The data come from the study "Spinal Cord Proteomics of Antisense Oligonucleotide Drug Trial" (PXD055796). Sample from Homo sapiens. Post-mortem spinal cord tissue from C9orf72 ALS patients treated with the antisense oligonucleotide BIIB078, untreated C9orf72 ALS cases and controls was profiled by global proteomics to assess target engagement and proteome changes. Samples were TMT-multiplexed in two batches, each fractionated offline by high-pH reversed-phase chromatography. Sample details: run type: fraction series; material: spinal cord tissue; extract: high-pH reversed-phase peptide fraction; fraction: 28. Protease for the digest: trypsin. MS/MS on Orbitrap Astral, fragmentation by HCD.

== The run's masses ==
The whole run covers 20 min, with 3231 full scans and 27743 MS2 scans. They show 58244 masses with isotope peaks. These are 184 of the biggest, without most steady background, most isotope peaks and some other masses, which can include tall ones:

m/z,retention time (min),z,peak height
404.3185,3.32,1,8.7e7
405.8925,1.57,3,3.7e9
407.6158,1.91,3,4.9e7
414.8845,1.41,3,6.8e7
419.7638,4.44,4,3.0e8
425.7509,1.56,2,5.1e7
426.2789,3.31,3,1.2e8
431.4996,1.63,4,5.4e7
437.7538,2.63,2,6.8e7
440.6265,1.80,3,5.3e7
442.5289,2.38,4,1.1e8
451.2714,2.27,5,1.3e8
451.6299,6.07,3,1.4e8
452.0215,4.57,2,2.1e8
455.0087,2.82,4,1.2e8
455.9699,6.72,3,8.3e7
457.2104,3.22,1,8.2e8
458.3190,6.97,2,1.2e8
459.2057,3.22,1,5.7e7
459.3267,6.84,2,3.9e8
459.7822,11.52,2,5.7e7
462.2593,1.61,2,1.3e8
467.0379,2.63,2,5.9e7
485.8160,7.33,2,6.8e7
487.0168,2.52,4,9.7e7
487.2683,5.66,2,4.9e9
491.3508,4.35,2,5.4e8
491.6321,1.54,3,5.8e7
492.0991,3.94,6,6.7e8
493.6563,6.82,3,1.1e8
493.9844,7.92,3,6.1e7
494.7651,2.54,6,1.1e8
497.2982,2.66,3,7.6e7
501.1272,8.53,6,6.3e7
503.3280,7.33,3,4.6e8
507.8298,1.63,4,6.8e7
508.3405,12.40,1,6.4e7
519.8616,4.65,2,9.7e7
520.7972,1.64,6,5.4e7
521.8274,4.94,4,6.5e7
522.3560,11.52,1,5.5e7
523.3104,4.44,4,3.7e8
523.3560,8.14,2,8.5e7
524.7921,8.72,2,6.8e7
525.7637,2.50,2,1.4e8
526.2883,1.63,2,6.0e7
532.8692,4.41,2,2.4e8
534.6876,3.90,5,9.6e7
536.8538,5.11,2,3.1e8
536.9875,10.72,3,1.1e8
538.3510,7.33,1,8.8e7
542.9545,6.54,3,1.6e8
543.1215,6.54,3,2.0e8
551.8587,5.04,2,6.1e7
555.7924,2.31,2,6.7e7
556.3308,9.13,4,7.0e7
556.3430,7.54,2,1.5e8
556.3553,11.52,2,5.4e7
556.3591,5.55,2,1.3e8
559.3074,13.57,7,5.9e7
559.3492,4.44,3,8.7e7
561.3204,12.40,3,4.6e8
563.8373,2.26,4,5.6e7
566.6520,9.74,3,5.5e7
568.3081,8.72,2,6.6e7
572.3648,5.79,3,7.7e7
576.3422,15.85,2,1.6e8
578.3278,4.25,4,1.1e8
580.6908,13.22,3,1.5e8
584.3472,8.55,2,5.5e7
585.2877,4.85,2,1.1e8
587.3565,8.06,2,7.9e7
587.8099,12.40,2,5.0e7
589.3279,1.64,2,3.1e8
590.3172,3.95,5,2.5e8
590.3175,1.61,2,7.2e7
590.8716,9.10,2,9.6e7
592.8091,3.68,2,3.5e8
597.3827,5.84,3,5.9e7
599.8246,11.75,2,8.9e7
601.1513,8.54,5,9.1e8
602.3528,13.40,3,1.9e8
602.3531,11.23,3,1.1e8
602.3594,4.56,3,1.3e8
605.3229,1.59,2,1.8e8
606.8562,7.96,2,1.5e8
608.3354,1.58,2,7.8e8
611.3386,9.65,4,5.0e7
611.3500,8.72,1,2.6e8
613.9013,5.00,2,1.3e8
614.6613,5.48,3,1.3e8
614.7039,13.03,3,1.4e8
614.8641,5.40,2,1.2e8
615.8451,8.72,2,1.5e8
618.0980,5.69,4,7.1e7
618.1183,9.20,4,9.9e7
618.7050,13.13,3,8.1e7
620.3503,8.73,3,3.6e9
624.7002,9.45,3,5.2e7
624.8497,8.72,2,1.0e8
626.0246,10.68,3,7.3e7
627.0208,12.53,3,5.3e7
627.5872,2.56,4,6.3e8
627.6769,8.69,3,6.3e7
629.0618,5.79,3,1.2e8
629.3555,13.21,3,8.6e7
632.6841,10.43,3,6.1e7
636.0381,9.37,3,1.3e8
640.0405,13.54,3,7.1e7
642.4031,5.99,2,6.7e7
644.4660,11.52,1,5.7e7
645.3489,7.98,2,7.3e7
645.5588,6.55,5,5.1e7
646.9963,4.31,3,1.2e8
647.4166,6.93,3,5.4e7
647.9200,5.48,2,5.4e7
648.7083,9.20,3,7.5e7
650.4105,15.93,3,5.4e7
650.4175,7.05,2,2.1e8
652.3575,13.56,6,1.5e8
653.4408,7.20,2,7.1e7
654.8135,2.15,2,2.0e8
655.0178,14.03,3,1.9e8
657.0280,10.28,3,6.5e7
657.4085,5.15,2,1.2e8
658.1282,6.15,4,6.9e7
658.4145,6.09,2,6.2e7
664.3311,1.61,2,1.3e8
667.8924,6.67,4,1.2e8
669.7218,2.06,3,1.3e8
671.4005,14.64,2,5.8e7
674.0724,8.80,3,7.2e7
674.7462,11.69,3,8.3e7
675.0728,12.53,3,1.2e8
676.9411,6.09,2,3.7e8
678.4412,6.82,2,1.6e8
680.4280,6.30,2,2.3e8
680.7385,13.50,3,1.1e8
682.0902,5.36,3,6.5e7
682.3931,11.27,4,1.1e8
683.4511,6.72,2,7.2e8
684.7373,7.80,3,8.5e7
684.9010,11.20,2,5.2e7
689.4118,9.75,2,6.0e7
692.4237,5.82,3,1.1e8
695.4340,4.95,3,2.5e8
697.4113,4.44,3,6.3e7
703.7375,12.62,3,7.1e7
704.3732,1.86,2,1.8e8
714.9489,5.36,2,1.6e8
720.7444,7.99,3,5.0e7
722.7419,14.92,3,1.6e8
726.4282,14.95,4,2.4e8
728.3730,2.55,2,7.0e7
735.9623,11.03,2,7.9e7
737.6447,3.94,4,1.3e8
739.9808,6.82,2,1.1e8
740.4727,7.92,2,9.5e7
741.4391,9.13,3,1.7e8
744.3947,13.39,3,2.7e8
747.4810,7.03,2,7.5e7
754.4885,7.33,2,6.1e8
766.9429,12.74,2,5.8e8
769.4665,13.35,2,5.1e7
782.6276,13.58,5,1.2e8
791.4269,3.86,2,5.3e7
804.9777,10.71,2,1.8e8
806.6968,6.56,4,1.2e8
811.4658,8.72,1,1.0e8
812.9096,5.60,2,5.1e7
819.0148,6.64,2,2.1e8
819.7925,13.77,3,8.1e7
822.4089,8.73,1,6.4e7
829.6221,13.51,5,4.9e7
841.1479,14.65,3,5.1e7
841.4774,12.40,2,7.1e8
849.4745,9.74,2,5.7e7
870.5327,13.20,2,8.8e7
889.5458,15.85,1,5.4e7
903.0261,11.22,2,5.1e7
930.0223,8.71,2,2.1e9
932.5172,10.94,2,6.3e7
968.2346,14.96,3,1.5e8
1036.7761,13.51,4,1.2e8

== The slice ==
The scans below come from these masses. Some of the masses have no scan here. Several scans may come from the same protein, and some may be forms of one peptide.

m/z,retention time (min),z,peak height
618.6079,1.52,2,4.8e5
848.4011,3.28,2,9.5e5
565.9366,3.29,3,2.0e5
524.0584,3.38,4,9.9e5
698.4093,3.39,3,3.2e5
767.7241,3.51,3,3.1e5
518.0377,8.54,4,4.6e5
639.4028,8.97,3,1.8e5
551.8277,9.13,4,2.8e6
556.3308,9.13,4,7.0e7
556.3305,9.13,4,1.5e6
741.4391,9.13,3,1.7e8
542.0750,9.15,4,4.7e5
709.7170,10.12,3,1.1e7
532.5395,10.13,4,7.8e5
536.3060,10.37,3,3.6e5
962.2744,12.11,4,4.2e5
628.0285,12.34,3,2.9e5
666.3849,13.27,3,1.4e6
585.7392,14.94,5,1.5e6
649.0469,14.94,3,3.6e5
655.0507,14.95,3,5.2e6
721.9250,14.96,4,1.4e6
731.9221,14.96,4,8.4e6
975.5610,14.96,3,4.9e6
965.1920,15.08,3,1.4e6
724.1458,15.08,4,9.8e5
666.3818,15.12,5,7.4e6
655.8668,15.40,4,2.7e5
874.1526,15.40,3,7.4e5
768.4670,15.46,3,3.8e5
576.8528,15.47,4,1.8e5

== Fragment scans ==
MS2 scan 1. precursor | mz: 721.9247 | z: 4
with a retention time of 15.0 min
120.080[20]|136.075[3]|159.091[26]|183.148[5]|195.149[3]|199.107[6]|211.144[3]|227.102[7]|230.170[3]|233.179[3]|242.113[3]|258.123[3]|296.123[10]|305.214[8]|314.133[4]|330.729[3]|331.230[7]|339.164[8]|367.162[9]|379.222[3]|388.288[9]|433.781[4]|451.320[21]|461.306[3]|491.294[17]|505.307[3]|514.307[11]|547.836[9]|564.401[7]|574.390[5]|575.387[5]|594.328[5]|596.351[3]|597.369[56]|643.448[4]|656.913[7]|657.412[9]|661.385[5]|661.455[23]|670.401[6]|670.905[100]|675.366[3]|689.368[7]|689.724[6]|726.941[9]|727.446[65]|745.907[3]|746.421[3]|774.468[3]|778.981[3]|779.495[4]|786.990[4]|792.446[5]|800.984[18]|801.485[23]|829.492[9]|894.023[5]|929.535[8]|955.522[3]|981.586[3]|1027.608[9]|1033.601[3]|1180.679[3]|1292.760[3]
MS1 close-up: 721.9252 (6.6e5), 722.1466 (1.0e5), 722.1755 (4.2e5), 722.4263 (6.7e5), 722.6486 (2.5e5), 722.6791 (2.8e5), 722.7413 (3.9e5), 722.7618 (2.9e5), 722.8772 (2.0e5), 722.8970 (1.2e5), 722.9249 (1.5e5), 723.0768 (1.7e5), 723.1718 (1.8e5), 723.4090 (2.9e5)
Ranking:
1. (+304.21)-K(+304.21)EDLVFIFWAPES(-18.01)APLK(+304.21)	low
2. (+304.21)-K(+304.21)EDLVFIFWAPE(-18.01)SAPLK(+304.21)	very low
These differ only in where the modification sits.
Explained peaks under the best match: {"y1": 451.320, "y2": 564.401, "y3": 661.455, "y3^2": 331.230, "y7": 1027.608, "y7^2": 514.307, "b2^2": 433.781, "b3": 981.586, "b3^2": 491.294, "b4^2": 547.836, "b5^2": 597.369, "b6^2": 670.905, "b7^2": 727.446, "b8^2": 800.984, "b9^2": 894.023, "b10^2": 929.535, "y3-18": 643.448, "y7-18^2": 505.307, "internal-PL-28": 183.148, "internal-PE-28": 199.107, "internal-PL": 211.144, "internal-PE": 227.102, "internal-WA": 258.123, "internal-PES(-18.01)": 296.123, "internal-APES(-18.01)": 367.162, "immonium F": 120.080, "immonium W": 159.091, "cleaved tag": 305.214, "b8^2 iso1": 801.485}

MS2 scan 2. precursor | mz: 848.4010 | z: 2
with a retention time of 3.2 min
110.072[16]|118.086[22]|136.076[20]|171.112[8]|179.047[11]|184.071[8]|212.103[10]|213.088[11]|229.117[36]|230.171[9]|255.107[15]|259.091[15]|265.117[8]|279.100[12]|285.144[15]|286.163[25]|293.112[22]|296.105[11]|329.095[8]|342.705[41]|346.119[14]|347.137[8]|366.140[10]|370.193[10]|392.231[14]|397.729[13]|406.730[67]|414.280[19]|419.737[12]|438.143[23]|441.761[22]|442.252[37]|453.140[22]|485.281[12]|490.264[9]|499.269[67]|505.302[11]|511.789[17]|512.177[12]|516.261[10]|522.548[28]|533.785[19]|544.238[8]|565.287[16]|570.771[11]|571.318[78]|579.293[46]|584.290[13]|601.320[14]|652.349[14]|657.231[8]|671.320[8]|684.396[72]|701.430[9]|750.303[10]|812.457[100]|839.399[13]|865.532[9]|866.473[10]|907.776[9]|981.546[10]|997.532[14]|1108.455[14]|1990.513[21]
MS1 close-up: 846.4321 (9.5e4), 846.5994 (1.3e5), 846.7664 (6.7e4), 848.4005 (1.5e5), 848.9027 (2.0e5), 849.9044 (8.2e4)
Ranking:
1. (+304.21)-HELQANC(+57.02)YEEV	high
Explained peaks: {"y1": 118.086, "b2": 571.318, "b3": 684.396, "b4": 812.457, "b5^2": 442.252, "b6": 997.532, "b6^2": 499.269, "b7^2": 579.293, "y2-18": 229.117, "y9-17": 1108.455, "b5-17": 866.473, "b6-18^2": 490.264, "b7-17^2": 570.771, "a1": 414.280, "precursor-18^2": 839.399, "internal-EE": 259.091, "internal-YE-28": 265.117, "internal-YE": 293.112, "internal-ANC(+57.02)": 346.119, "internal-NC(+57.02)Y": 438.143, "internal-C(+57.02)YE": 453.140, "immonium H": 110.072, "immonium Y": 136.076}

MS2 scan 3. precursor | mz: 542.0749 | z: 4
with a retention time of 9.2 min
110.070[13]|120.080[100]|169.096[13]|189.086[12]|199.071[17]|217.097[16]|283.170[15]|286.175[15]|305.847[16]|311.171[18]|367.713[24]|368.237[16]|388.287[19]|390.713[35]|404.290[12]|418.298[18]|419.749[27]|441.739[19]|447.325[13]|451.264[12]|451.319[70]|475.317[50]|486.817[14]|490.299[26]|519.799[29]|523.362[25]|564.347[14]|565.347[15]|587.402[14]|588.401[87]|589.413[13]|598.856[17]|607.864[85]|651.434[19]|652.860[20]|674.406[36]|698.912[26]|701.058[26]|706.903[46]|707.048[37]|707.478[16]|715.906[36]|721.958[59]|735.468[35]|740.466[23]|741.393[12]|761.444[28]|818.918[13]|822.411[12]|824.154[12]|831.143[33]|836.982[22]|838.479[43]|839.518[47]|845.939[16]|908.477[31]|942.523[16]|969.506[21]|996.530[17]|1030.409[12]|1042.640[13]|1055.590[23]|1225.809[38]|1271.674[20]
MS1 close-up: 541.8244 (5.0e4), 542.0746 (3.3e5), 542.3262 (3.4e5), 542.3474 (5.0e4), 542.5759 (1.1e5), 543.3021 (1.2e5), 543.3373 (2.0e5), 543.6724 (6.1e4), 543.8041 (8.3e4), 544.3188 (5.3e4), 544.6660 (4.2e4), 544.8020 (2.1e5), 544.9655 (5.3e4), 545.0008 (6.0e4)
Ranking:
1. (+304.21)-AVLFCLSEDK(+304.21)K(+304.21)	high
Explained peaks: {"y1": 451.319, "y4^2": 564.347, "y5^2": 607.864, "y7^2": 715.906, "b2": 475.317, "b3": 588.401, "b4": 735.468, "b5": 838.479, "y5-18^2": 598.856, "y7-18^2": 706.903, "y9-18^2": 836.982, "a2": 447.325, "a4": 707.478, "immonium F": 120.080}

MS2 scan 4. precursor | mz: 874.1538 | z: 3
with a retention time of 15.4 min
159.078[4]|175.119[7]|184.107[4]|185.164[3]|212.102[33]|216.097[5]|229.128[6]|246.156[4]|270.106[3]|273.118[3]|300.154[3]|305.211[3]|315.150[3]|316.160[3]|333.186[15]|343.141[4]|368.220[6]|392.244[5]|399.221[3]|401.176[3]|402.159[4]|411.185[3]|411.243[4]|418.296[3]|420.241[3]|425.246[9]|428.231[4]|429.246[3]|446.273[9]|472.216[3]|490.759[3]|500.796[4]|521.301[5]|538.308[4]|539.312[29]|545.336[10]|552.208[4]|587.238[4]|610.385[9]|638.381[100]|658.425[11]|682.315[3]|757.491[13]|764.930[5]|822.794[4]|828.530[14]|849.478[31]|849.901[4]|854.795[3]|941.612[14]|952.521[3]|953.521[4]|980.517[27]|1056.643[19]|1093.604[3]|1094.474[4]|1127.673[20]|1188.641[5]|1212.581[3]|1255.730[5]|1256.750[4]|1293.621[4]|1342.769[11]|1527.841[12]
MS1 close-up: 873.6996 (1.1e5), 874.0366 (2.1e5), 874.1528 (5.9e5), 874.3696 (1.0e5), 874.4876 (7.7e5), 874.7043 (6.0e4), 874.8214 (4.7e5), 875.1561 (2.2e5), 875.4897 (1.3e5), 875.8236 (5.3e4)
Ranking:
1. (+304.21)-SFVPNMIGGASQADLAVLVISAR	high
Explained peaks: {"y1": 175.119, "y2": 246.156, "y3": 333.186, "y4": 446.273, "y5": 545.336, "y6": 658.425, "y7": 757.491, "y8": 828.530, "y9": 941.612, "y10": 1056.643, "y11": 1127.673, "y12": 1255.730, "y13": 1342.769, "y16": 1527.841, "b1": 392.244, "b2": 539.312, "b3": 638.381, "b5": 849.478, "b6": 980.517, "b7": 1093.604, "y2-17": 229.128, "y3-17": 316.160, "y4-17": 429.246, "b2-18": 521.301, "a3": 610.385, "a6": 952.521, "internal-AS": 159.078, "internal-PN-28": 184.107, "internal-PN": 212.102, "internal-SQ": 216.097, "internal-GGAS": 273.118, "internal-ADL": 300.154, "internal-PNM": 343.141, "internal-DLAV": 399.221, "internal-SQAD": 402.159}

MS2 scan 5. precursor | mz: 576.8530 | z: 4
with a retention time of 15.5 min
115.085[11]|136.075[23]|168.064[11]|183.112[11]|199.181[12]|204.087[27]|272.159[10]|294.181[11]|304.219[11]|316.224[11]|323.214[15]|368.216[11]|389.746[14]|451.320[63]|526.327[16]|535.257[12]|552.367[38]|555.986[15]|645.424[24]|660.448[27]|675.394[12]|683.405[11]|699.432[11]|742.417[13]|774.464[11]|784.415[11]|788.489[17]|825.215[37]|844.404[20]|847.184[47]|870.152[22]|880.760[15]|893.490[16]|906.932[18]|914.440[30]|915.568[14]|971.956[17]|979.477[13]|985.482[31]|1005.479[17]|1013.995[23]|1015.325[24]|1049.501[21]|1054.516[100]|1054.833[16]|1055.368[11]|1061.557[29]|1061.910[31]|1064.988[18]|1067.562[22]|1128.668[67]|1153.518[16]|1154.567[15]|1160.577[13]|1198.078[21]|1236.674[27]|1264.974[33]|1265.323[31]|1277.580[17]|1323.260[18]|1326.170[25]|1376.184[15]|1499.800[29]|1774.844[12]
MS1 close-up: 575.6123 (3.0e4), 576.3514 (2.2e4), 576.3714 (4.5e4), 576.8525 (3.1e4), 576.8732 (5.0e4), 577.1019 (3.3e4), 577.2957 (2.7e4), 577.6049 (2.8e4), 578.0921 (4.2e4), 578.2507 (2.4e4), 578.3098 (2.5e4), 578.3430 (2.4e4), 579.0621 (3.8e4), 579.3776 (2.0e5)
Ranking: unknown

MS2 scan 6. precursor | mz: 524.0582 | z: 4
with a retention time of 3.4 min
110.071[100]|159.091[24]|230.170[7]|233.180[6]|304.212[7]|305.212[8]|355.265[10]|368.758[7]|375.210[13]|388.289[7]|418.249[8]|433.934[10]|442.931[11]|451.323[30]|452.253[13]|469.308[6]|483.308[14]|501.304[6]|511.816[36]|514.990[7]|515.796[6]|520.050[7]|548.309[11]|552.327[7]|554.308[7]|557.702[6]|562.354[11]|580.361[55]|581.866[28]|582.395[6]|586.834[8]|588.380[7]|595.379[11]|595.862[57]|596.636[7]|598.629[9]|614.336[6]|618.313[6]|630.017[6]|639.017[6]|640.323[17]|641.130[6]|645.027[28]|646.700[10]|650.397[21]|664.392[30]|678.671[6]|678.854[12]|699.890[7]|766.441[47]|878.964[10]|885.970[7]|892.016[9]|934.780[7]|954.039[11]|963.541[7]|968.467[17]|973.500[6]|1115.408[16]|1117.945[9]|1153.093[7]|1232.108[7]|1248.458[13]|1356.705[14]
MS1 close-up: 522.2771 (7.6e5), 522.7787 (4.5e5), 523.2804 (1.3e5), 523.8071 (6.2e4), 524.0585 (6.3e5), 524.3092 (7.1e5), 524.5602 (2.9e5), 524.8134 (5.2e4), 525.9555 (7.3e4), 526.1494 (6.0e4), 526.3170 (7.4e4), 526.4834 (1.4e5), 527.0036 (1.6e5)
Ranking:
1. (+304.21)-K(+304.21)PMGPAHWEK(+304.21)	high
Explained peaks: {"y1": 451.323, "y2": 580.361, "y3": 766.441, "y4^2": 452.253, "y9": 1356.705, "y9^2": 678.854, "b3^2": 483.308, "b4^2": 511.816, "b6^2": 595.862, "b7^2": 664.392, "b9^3": 548.309, "y2-18": 562.354, "y3-17^2": 375.210, "immonium H": 110.071, "immonium W": 159.091, "cleaved tag": 305.212}

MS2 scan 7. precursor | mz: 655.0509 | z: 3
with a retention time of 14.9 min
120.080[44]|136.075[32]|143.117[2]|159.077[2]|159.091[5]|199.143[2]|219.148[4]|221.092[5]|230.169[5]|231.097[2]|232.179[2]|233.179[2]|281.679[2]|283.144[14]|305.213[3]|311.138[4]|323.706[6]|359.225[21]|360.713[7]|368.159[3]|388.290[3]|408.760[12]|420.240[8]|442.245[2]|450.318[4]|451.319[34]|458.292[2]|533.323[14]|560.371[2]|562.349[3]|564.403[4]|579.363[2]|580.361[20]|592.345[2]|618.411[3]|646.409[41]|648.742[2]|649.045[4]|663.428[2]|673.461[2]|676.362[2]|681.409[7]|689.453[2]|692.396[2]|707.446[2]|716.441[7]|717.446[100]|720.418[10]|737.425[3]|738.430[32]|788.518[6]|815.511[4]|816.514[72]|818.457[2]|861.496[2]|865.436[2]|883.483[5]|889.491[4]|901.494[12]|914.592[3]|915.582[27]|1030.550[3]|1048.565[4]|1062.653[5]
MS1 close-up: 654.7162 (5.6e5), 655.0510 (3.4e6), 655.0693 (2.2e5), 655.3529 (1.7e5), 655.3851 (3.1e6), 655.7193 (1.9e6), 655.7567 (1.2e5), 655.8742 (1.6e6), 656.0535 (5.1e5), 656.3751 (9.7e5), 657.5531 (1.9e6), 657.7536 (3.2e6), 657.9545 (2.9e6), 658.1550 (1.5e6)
Ranking:
1. (+304.21)-DLLAVVFYGTEK(+304.21)	high
Explained peaks: {"y1": 451.319, "y2": 580.361, "y3": 681.409, "y4": 738.430, "y5": 901.494, "y6": 1048.565, "b1": 420.240, "b2": 533.323, "b3": 646.409, "b4": 717.446, "b5": 816.514, "b6": 915.582, "b7": 1062.653, "y2-18": 562.349, "y2-18^2": 281.679, "y4-18": 720.418, "y4-18^2": 360.713, "y5-18": 883.483, "y5-18^2": 442.245, "y6-18": 1030.550, "a3": 618.411, "a4": 689.453, "a5": 788.518, "precursor-18^3": 649.045, "internal-GT": 159.077, "internal-VV": 199.143, "internal-YG": 221.092, "internal-TE": 231.097, "internal-FY-28": 283.144, "internal-FY": 311.138, "internal-FYG": 368.159, "immonium F": 120.080, "immonium Y": 136.075, "cleaved tag": 305.213}

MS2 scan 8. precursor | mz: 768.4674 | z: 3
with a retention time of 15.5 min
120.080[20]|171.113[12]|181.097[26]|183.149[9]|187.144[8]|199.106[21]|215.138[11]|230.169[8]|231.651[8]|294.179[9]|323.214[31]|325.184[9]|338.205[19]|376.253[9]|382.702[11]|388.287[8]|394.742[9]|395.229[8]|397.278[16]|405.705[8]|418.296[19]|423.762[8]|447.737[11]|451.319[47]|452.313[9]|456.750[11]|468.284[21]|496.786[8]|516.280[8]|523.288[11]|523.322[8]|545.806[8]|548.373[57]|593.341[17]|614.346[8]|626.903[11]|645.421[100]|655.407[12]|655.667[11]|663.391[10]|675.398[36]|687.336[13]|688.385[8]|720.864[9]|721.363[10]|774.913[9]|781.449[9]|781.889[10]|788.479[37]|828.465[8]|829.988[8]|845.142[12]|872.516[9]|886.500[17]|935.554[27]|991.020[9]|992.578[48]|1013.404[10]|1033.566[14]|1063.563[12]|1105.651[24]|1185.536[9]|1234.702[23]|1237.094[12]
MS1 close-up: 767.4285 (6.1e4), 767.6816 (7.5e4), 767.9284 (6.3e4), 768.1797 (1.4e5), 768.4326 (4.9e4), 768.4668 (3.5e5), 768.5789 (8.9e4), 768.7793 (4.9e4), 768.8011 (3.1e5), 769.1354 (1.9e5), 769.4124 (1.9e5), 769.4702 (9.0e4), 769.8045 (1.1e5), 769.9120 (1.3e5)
Ranking:
1. (+304.21)-LQELFGLEPTIIPPK(+304.21)	high
Explained peaks: {"y1": 451.319, "y2": 548.373, "y3": 645.421, "y3^2": 323.214, "b1": 418.296, "b3": 675.398, "b4": 788.479, "b5": 935.554, "b6": 992.578, "b7": 1105.651, "b8": 1234.702, "internal-GL": 171.113, "internal-PT-18": 181.097, "internal-TI-28": 187.144, "internal-PT": 199.106, "internal-TI": 215.138, "immonium F": 120.080}

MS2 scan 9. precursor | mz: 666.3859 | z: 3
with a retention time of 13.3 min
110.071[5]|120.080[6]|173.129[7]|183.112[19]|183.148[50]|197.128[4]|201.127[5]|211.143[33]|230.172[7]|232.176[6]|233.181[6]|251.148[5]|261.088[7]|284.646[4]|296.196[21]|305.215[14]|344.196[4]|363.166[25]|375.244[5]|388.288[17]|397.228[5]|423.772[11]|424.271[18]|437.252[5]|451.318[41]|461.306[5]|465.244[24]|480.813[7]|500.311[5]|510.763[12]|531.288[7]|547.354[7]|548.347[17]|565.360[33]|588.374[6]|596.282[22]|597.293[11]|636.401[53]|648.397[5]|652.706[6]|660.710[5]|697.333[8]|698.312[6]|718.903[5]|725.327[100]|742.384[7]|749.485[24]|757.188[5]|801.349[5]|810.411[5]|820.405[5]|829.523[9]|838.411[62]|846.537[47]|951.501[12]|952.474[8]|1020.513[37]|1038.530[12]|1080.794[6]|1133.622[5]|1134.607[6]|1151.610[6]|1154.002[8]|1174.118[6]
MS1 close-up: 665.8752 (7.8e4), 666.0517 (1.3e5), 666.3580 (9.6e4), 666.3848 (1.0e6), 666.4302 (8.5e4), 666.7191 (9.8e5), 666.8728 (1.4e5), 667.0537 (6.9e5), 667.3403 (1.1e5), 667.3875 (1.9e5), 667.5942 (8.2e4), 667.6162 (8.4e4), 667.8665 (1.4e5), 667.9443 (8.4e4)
Ranking:
1. (+304.21)-C(+57.02)MELISLPLANK(+304.21)	high
Explained peaks: {"y1": 451.318, "y2": 565.360, "y3": 636.401, "y4": 749.485, "y4^2": 375.244, "y5": 846.537, "y5^2": 423.772, "b1": 465.244, "b2": 596.282, "b3": 725.327, "b4": 838.411, "b5": 951.501, "b6": 1038.530, "b7": 1151.610, "y2-18": 547.354, "y5-17": 829.523, "b4-18": 820.405, "b6-18": 1020.513, "b7-18": 1133.622, "a1": 437.252, "a3": 697.333, "a4": 810.411, "precursor-17^3": 660.710, "internal-LP-28": 183.148, "internal-LP": 211.143, "internal-ME": 261.088, "cleaved tag": 305.215}

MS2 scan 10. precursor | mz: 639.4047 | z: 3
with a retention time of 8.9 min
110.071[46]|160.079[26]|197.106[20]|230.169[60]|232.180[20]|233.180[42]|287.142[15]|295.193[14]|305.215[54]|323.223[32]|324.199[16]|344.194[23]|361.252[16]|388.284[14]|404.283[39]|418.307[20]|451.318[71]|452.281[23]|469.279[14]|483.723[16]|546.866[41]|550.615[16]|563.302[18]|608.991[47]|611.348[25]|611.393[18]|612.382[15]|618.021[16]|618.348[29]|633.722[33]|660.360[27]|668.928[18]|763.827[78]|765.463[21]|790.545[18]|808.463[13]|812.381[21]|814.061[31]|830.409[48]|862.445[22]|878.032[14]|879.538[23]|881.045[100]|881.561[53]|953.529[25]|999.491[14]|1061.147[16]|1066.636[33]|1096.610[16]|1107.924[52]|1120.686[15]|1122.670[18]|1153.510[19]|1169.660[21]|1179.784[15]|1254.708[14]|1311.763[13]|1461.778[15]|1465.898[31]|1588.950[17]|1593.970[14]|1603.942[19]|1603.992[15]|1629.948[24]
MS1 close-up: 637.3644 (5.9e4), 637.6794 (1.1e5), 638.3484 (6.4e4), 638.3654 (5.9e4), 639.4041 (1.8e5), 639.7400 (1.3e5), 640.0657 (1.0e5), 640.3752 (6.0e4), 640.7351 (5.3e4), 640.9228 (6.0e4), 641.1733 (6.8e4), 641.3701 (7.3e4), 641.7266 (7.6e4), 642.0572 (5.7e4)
Ranking:
1. (+304.21)-IK(+304.21)LEMLEK(+304.21)	fairly high
Explained peaks: {"y1": 451.318, "y5": 953.529, "b4^2": 546.866, "b5^2": 612.382, "b6^2": 668.928, "b7": 1465.898, "precursor-17^3": 633.722, "cleaved tag": 305.215}

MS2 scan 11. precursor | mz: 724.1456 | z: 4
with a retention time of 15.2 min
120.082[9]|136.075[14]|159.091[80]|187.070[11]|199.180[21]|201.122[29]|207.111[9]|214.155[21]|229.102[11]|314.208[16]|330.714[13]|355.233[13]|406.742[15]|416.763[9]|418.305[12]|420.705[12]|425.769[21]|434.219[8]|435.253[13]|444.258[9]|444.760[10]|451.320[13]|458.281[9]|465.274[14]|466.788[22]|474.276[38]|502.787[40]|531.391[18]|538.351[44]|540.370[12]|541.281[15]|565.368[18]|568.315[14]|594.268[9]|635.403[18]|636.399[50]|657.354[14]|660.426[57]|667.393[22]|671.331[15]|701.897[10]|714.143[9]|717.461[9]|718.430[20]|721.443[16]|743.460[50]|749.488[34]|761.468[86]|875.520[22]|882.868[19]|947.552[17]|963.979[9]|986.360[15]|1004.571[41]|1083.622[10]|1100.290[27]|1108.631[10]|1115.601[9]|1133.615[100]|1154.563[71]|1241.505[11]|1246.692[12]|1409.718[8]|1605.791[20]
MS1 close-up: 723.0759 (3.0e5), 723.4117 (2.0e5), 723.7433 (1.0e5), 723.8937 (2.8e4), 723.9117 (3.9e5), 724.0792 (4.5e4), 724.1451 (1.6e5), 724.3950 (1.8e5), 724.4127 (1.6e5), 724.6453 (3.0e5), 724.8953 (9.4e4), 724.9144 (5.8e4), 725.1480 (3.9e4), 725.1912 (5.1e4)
Ranking:
1. (+304.21)-FLAITTDC(+57.02)LQILAYGNQESK(+304.21)	low
2. (+304.21)-FLAITTDC(+57.02)LQLLAYGNQESK(+304.21)	very low
The I/L forms fit the peaks equally well.
Explained peaks under the best match: {"y1": 451.320, "y2": 538.351, "y3": 667.393, "y9^2": 657.354, "b2": 565.368, "b3": 636.399, "b4": 749.488, "immonium F": 120.082, "immonium Y": 136.075}

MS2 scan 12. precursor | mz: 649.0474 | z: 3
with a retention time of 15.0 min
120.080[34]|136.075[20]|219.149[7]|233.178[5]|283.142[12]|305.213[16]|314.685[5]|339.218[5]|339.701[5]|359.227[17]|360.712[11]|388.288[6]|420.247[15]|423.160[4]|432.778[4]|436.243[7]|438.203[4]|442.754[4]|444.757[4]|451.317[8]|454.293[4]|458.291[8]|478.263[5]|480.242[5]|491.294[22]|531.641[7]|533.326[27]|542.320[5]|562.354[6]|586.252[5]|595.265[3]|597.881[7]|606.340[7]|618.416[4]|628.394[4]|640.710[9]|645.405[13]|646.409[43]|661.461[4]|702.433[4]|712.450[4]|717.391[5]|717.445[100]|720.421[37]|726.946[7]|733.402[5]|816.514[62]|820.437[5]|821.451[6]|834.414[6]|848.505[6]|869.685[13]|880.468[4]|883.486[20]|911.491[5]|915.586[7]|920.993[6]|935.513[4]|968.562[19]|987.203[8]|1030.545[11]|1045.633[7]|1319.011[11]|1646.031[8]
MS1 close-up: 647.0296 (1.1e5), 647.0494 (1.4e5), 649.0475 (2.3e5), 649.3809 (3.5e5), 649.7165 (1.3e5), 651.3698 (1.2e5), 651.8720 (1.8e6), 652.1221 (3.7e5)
Ranking:
1. (+304.21)-DLLAVVFYGT(-18.01)EK(+304.21)	low
2. (+304.21)-DLLAVVFYGTE(-18.01)K(+304.21)	low
These differ only in where the modification sits.
Explained peaks under the best match: {"y1": 451.317, "y4": 720.421, "y4^2": 360.712, "y5": 883.486, "y6": 1030.545, "b1": 420.247, "b2": 533.326, "b3": 646.409, "b4": 717.445, "b5": 816.514, "b6": 915.586, "y2-18": 562.354, "y8-17^2": 606.340, "b3-18": 628.394, "a3": 618.416, "immonium F": 120.080, "immonium Y": 136.075, "cleaved tag": 305.213}

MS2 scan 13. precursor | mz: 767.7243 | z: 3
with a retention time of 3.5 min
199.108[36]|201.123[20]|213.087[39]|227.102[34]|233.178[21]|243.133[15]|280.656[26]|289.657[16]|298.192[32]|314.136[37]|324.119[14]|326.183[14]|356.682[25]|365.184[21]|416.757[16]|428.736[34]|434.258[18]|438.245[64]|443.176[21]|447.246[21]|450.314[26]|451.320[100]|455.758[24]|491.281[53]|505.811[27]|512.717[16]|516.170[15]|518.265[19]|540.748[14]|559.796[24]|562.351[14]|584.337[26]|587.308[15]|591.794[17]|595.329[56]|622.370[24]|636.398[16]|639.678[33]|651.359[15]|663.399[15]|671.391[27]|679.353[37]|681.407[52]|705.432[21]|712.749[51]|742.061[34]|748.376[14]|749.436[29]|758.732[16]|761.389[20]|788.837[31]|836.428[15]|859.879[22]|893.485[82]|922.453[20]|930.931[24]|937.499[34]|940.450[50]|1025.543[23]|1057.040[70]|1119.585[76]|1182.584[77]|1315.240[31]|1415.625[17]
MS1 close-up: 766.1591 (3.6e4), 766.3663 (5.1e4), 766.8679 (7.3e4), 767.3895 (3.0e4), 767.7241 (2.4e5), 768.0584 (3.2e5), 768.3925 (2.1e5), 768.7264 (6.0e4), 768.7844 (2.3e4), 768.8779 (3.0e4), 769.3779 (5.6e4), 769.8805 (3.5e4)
Ranking:
1. (+304.21)-EGSTSSSLEPEPDTEK(+304.21)	high
Explained peaks: {"y1": 451.320, "y3": 681.407, "y5": 893.485, "y5^2": 447.246, "y7": 1119.585, "b1": 434.258, "b2": 491.281, "b4": 679.353, "b7": 940.450, "b9": 1182.584, "y2-18": 562.351, "y3-18": 663.399, "y5-18^2": 438.245, "b5-18": 748.376, "b7-18": 922.453, "a4": 651.359, "internal-PDT": 314.136, "internal-EPDT": 443.176}

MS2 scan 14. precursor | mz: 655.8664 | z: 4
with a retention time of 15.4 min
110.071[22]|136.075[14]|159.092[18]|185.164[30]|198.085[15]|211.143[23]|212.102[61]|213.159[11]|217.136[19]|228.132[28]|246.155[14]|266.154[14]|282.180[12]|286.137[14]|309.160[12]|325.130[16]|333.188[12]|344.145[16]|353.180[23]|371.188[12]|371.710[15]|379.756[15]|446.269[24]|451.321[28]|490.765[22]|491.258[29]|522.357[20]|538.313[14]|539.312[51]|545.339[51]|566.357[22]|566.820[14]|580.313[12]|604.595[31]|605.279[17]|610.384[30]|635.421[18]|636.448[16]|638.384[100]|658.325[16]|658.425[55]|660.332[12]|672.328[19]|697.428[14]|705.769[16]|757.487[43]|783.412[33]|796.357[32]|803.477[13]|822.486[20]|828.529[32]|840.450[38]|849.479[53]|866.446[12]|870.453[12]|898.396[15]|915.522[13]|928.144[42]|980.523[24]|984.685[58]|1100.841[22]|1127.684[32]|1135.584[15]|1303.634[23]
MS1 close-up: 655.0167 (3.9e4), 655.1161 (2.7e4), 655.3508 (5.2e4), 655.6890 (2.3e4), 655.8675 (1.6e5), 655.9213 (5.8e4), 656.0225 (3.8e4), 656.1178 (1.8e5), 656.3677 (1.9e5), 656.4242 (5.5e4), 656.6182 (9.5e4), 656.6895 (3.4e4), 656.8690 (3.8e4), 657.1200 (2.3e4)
The same neutral mass as scan 4, at another charge and at about the same time. Shared peaks include that scan's y2, y3, y4, y5, y6, y7, y8 and y11.
Ranking:
1. (+304.21)-SFVPNMIGGASQADLAVLVISAR	high
Explained peaks: {"y2": 246.155, "y3": 333.188, "y4": 446.269, "y5": 545.339, "y6": 658.425, "y7": 757.487, "y8": 828.529, "y11": 1127.684, "b2": 539.312, "b3": 638.384, "b5": 849.479, "b6": 980.523, "a3": 610.384, "internal-IGG": 228.132}

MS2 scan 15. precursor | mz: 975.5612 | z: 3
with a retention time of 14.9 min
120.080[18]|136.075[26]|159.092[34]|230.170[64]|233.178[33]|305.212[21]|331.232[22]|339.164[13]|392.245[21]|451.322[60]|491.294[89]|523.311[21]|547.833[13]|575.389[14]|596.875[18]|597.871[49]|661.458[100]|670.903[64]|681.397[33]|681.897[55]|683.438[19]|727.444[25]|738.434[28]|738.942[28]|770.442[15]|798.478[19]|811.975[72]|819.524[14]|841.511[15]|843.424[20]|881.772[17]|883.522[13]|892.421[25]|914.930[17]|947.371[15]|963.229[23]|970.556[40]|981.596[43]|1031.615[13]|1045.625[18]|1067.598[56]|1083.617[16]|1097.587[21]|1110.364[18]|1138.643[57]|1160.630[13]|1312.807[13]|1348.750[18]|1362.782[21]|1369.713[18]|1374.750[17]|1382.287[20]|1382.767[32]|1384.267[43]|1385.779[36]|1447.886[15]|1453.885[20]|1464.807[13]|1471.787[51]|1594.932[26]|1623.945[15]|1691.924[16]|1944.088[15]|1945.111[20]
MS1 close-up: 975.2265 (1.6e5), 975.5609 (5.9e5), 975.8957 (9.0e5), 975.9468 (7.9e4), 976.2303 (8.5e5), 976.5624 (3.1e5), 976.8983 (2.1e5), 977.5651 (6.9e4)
Ranking:
1. (+304.21)-K(+304.21)EDLVFIFWAPESAPLK(+304.21) with a sodium ion in place of a proton (+21.982 Da); the site is not settled	fairly high
Explained peaks: {"y1": 451.322, "y3": 661.458, "y3^2": 331.232, "y5": 819.524, "y6": 970.556, "y7": 1067.598, "y8": 1138.643, "y10": 1471.787, "y14": 1944.088, "b3": 981.596, "b3^2": 491.294, "b4^2": 547.833, "b6^2": 670.903, "b7": 1453.885, "b7^2": 727.444, "immonium F": 120.080, "immonium W": 159.092, "cleaved tag": 305.212}

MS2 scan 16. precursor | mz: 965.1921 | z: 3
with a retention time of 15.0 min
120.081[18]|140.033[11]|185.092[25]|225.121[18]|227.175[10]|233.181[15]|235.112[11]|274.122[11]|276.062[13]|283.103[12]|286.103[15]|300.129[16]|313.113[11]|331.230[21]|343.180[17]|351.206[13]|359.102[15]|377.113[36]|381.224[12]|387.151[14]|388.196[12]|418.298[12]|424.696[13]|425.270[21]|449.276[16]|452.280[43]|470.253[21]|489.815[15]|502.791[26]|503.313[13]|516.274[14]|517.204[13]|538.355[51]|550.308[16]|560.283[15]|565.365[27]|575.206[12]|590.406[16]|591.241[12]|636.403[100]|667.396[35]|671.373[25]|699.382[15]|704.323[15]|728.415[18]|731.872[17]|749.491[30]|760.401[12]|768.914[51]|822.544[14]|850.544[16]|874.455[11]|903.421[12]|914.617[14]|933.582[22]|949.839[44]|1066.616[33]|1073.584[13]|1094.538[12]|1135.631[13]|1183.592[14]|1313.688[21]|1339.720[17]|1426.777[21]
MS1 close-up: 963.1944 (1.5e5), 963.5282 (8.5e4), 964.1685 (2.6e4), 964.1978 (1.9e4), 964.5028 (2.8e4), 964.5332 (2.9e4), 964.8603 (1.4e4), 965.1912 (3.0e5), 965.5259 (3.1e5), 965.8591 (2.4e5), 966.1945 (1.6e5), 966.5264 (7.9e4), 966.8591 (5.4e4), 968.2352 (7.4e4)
Ranking:
1. (+304.21)-FLAITTDC(+57.02)LQILAYGNQESK(+304.21)	medium
2. (+304.21)-FLAITTDC(+57.02)LQLLAYGNQESK(+304.21)	very low
The I/L forms fit the peaks equally well.
Explained peaks under the best match: {"y2": 538.355, "y3": 667.396, "y9": 1313.688, "y10": 1426.777, "b1": 452.280, "b2": 565.365, "b3": 636.403, "b4": 749.491, "b5": 850.544, "b7": 1066.616, "b9": 1339.720, "y8-17": 1183.592, "y11-18^2": 768.914, "b6-18": 933.582, "a5": 822.544, "internal-GNQ": 300.129, "internal-TDC(+57.02)-18": 359.102, "internal-TDC(+57.02)": 377.113, "internal-DC(+57.02)LQ": 517.204, "immonium F": 120.081}

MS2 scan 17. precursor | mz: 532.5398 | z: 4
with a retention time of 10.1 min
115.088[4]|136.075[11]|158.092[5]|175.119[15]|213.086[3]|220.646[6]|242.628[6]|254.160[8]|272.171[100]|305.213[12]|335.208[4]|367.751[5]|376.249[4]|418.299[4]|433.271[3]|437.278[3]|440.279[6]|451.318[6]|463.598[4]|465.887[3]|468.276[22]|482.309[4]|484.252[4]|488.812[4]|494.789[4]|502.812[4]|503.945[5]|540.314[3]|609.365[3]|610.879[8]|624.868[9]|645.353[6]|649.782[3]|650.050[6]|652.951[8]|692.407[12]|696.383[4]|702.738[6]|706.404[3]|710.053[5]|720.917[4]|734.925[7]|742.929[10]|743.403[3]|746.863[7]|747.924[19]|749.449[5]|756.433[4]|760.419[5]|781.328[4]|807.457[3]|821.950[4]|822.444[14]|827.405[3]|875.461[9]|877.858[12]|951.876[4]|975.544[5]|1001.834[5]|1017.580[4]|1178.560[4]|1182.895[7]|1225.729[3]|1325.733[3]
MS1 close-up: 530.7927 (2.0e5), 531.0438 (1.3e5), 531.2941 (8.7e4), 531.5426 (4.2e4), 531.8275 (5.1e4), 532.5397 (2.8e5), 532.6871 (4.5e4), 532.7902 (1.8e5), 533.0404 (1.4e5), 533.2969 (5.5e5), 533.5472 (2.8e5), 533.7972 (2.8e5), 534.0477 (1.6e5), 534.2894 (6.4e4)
Ranking:
1. (+304.21)-YPLAVRPFYTMPDPR	high
Explained peaks: {"y1": 175.119, "y2": 272.171, "y4": 484.252, "y4^2": 242.628, "b1": 468.276, "b4": 749.449, "b6^2": 502.812, "b8^2": 624.868, "b9^2": 706.404, "b11^2": 822.444, "y1-17": 158.092, "y2-18": 254.160, "b10-18^2": 747.924, "a1": 440.279, "internal-PD": 213.086, "immonium Y": 136.075, "cleaved tag": 305.213}

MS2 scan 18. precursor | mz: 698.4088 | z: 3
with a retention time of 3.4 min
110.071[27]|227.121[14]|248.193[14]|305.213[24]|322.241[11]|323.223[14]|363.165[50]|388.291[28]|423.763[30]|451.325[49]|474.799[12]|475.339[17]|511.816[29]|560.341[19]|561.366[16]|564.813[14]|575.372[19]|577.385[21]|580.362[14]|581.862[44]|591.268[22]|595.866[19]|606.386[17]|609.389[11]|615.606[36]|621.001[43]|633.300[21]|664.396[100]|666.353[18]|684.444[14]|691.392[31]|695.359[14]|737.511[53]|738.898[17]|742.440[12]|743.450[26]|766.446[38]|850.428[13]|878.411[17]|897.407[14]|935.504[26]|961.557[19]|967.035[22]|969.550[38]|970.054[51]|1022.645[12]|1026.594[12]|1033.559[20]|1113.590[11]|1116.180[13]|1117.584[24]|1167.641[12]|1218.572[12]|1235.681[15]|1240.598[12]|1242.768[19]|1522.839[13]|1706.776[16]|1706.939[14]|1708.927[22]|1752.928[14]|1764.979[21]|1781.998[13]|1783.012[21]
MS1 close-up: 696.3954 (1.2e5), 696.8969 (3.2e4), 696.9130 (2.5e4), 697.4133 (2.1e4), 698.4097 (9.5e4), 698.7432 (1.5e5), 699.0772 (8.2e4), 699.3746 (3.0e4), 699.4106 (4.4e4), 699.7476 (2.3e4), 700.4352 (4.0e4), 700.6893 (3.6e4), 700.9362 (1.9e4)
The same neutral mass as scan 6, in a different charge state and at about the same time. Shared peaks include scan 6's b4^2, b6^2, b7^2, y1, y2 and y3.
Ranking:
1. (+304.21)-K(+304.21)PMGPAHWEK(+304.21)	high
Explained peaks: {"y1": 451.325, "y2": 580.362, "y3": 766.446, "y7^2": 564.813, "b1": 737.511, "b4": 1022.645, "b4^2": 511.816, "b5^2": 560.341, "b6^2": 595.866, "b7^2": 664.396, "b3-17^2": 474.799, "immonium H": 110.071}

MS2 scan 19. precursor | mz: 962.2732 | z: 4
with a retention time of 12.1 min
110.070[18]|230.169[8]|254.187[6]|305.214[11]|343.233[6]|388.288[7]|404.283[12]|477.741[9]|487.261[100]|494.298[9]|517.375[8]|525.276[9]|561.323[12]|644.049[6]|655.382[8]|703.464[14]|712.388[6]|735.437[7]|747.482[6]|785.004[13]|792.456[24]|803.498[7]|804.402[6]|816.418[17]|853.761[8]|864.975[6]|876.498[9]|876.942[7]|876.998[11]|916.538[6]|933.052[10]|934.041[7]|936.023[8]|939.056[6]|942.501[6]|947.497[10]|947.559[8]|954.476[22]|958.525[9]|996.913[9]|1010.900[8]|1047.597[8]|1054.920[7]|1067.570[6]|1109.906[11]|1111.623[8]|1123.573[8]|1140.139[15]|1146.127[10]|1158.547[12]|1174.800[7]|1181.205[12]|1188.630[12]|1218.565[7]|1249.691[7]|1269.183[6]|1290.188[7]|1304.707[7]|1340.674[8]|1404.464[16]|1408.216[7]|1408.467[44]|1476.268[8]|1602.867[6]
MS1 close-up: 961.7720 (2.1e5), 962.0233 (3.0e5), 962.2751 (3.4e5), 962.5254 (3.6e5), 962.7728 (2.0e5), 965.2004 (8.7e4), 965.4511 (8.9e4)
Ranking:
1. (+304.21)-VLSVC(+57.02)SSNK(+304.21)PAIVEAGGMQALGLHLTDPSQR at M+2	fairly high
Explained peaks: {"y4": 487.261, "y7": 816.418, "y10": 1123.573, "y29^3": 1109.906, "b1": 404.283, "b4": 703.464, "b9^2": 792.456, "b11^2": 876.498, "b12^2": 933.052, "b19^2": 1269.183, "b20^2": 1304.707, "y9-17^2": 525.276, "immonium H": 110.070, "cleaved tag": 305.214, "b11^2 iso1": 876.998}

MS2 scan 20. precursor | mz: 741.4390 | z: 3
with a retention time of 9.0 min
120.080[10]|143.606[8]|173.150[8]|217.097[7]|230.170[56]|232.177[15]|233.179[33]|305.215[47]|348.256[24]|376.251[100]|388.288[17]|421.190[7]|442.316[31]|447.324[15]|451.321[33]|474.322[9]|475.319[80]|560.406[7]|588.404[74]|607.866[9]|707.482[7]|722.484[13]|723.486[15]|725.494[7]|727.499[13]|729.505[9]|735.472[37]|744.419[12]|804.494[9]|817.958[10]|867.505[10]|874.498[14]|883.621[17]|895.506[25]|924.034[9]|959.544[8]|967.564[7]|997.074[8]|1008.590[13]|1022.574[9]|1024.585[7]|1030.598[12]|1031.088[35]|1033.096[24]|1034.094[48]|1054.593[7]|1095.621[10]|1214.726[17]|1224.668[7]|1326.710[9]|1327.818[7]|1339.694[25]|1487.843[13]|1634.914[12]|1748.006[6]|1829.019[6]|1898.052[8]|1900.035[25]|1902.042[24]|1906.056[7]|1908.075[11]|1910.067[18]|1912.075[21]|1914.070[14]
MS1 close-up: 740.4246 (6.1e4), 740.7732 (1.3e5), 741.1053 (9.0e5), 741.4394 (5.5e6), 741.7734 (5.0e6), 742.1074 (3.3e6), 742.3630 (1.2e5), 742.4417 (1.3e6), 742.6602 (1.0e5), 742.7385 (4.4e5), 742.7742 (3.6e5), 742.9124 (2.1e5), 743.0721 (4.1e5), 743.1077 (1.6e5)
Against scan 3, this peptide measures about 57.02 Da heavier. The peaks in common include scan 3's b2, b3, b4, y1 and y5^2. Moved by the same mass, divided by the ion's charge: scan 3's b5 to 895.506, y7^2 to 744.419.
Ranking:
1. (+304.21)-AVLFC(+57.02)LSEDK(+304.21)K(+304.21)	high
Explained peaks: {"y1": 451.321, "y2": 883.621, "y2^2": 442.316, "y5": 1214.726, "y5^2": 607.866, "y6": 1327.818, "y7": 1487.843, "y7^2": 744.419, "y8": 1634.914, "y8^2": 817.958, "y9": 1748.006, "y9^2": 874.498, "y10^2": 924.034, "b1": 376.251, "b2": 475.319, "b3": 588.404, "b4": 735.472, "b5": 895.506, "b6": 1008.590, "b7": 1095.621, "b8": 1224.668, "b9": 1339.694, "a1": 348.256, "a2": 447.324, "a3": 560.406, "a4": 707.482, "a5": 867.505, "internal-LFC(+57.02)": 421.190, "immonium F": 120.080, "cleaved tag": 305.215}

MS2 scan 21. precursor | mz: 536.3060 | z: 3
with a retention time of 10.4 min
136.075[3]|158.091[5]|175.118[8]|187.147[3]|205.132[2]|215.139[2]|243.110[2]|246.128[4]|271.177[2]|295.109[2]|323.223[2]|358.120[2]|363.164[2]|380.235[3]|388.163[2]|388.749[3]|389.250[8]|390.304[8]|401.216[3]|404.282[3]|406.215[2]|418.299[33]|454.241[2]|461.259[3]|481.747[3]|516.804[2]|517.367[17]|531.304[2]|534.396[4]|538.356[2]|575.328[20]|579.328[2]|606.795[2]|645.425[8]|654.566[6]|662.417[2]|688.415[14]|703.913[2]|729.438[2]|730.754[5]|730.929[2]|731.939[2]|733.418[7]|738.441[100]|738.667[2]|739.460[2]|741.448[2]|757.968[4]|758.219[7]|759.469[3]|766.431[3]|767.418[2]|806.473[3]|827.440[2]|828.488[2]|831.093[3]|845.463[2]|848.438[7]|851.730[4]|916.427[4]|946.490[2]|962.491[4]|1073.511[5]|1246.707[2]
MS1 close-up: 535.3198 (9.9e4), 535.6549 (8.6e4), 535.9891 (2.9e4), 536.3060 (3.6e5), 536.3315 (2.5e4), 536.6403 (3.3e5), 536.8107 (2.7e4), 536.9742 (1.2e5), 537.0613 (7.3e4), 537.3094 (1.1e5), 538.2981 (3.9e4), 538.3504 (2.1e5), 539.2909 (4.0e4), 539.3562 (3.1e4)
Ranking:
1. (+304.21)-LVQNC(+57.02)LWTLR	high
Explained peaks: {"y1": 175.118, "y3": 389.250, "y4": 575.328, "y5": 688.415, "y6": 848.438, "y7": 962.491, "y7^2": 481.747, "b1": 418.299, "b2": 517.367, "b3": 645.425, "b4": 759.469, "y1-17": 158.091, "y2-17": 271.177, "y8-17": 1073.511, "a1": 390.304, "internal-NC(+57.02)L": 388.163, "internal-LWT": 401.216}

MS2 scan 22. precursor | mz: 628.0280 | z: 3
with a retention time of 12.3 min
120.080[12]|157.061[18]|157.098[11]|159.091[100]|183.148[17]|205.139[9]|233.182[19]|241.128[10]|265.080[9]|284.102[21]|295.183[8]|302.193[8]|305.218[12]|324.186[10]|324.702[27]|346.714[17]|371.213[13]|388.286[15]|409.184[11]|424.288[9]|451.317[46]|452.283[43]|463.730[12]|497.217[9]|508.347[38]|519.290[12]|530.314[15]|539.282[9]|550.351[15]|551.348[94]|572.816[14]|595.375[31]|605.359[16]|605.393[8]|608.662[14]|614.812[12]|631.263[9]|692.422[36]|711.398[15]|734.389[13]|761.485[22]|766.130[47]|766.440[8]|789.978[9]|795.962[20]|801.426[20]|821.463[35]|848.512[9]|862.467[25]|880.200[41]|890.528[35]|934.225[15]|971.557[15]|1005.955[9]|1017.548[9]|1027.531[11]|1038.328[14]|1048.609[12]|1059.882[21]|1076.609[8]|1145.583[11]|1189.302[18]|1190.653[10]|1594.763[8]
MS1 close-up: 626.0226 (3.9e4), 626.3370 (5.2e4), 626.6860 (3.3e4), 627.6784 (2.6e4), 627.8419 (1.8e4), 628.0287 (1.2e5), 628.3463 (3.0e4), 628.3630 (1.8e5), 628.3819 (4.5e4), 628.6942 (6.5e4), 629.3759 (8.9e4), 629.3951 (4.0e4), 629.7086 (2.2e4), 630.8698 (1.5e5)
Ranking:
1. (+304.21)-FVPLEWNPSGK(+304.21)	high
Explained peaks: {"y1": 451.317, "y2": 508.347, "y3": 595.375, "y4": 692.422, "y4^2": 346.714, "b1": 452.283, "b2": 551.348, "b4": 761.485, "b5": 890.528, "b6": 1076.609, "b7": 1190.653, "a1": 424.288, "a6": 1048.609, "immonium F": 120.080, "immonium W": 159.091}

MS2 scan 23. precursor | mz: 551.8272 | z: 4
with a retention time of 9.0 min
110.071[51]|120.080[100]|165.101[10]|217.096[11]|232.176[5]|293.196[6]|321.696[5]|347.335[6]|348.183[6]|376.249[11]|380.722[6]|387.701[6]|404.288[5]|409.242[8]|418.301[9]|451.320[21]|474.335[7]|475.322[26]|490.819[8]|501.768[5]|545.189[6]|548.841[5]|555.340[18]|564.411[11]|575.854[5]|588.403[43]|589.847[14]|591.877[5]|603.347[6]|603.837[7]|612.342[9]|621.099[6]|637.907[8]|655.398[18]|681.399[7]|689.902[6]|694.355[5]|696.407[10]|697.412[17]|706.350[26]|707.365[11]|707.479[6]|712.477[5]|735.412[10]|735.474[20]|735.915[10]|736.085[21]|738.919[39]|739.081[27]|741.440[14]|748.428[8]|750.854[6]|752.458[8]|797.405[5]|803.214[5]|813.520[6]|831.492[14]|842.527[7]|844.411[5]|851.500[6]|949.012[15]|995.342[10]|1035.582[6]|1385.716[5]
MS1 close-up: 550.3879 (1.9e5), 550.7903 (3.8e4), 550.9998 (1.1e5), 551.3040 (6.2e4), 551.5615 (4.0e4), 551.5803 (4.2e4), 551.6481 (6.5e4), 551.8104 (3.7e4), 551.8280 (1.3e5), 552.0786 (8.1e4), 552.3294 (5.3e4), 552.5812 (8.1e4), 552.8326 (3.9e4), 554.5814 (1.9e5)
Relative to scan 20, the neutral mass is about 18.02 Da lighter. The peaks in common include scan 20's b1, b2, b3, b4 and y1. Moved by the same mass, divided by the ion's charge: that scan's y7^2 to 735.412.
Ranking:
1. (+304.21)-AVLFC(+57.02)LSED(-18.01)K(+304.21)K(+304.21)	fairly high
Explained peaks: {"y1": 451.320, "y3^2": 490.819, "y4^2": 555.340, "y6^2": 655.398, "y7^2": 735.412, "b1": 376.249, "b2": 475.322, "b3": 588.403, "b4": 735.474, "y5-18^2": 589.847, "immonium F": 120.080, "y7^2 iso1": 735.915}

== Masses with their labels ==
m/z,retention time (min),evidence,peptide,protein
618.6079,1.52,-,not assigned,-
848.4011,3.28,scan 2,(+304.21)-HELQANC(+57.02)YEEV,CFL1
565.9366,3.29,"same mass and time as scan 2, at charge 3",(+304.21)-HELQANC(+57.02)YEEV,CFL1
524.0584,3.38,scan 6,(+304.21)-K(+304.21)PMGPAHWEK(+304.21),FAM98A
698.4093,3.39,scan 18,(+304.21)-K(+304.21)PMGPAHWEK(+304.21),FAM98A
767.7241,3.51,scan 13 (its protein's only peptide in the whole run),(+304.21)-EGSTSSSLEPEPDTEK(+304.21),ARHGAP39 (rests on one peptide)
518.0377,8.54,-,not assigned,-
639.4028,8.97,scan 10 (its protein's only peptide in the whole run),(+304.21)-IK(+304.21)LEMLEK(+304.21),AKAP9 (rests on one peptide)
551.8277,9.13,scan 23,(+304.21)-AVLFC(+57.02)LSED(-18.01)K(+304.21)K(+304.21),CFL1
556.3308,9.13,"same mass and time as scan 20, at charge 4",(+304.21)-AVLFC(+57.02)LSEDK(+304.21)K(+304.21),CFL1
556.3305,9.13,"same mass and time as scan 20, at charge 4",(+304.21)-AVLFC(+57.02)LSEDK(+304.21)K(+304.21),CFL1
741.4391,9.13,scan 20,(+304.21)-AVLFC(+57.02)LSEDK(+304.21)K(+304.21),CFL1
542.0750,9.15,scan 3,(+304.21)-AVLFCLSEDK(+304.21)K(+304.21),CFL1
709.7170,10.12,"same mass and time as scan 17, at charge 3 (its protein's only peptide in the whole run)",(+304.21)-YPLAVRPFYTMPDPR,DARS1 (rests on one peptide)
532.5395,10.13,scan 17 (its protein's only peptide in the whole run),(+304.21)-YPLAVRPFYTMPDPR,DARS1 (rests on one peptide)
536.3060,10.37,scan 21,(+304.21)-LVQNC(+57.02)LWTLR,CTNNB1 (or a close relative)
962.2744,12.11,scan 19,(+304.21)-VLSVC(+57.02)SSNK(+304.21)PAIVEAGGMQALGLHLTDPSQR at M+2,CTNNB1
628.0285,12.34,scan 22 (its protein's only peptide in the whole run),(+304.21)-FVPLEWNPSGK(+304.21),CNTNAP5 (rests on one peptide)
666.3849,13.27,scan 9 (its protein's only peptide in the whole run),(+304.21)-C(+57.02)MELISLPLANK(+304.21),RBSN (rests on one peptide)
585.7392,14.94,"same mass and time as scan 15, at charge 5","(+304.21)-K(+304.21)EDLVFIFWAPESAPLK(+304.21) plus a sodium ion in place of a proton (+21.982 Da), site not determined",CFL1 (or a close relative)
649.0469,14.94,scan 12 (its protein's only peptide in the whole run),(+304.21)-DLLAVVFYGT(-18.01)EK(+304.21) (site uncertain),XRCC6 (rests on one peptide)
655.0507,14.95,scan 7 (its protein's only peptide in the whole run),(+304.21)-DLLAVVFYGTEK(+304.21),XRCC6 (rests on one peptide)
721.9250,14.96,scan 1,(+304.21)-K(+304.21)EDLVFIFWAPES(-18.01)APLK(+304.21) (site uncertain),CFL1 (or a close relative)
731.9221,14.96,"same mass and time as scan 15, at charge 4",(+304.21)-K(+304.21)EDLVFIFWAPESAPLK(+304.21) + a sodium ion in place of a proton (+21.982 Da) (site open),CFL1 (or a close relative)
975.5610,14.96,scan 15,"(+304.21)-K(+304.21)EDLVFIFWAPESAPLK(+304.21) plus a sodium ion in place of a proton (+21.982 Da), site not determined",CFL1 (or a close relative)
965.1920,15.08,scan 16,(+304.21)-FLAITTDC(+57.02)LQILAYGNQESK(+304.21) (I or L uncertain),CTNNB1 (or a close relative)
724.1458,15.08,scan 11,(+304.21)-FLAITTDC(+57.02)LQILAYGNQESK(+304.21) (I or L uncertain),CTNNB1 (or a close relative)
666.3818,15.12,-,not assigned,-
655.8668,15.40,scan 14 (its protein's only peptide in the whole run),(+304.21)-SFVPNMIGGASQADLAVLVISAR,GSPT2 (or a close relative) (rests on one peptide)
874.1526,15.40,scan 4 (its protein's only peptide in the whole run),(+304.21)-SFVPNMIGGASQADLAVLVISAR,GSPT2 (or a close relative) (rests on one peptide)
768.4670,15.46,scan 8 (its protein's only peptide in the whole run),(+304.21)-LQELFGLEPTIIPPK(+304.21),BLTP1 (rests on one peptide)
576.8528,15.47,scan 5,not assigned,-

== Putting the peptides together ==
- Scans 1, 2, 3, 15, 20 and 23: 3 peptides of Cofilin-1 (CFL1, P23528). These scans cover residues 35-45, 96-112 and 133-143 of its 166 residues. 1 of the peptides could also come from a close relative.
- Scans 11, 16, 19 and 21: 3 peptides of Catenin beta-1 (CTNNB1, P35222). These scans cover residues 293-312 and 346-386 of its 781 residues. 2 of the peptides could also come from a close relative.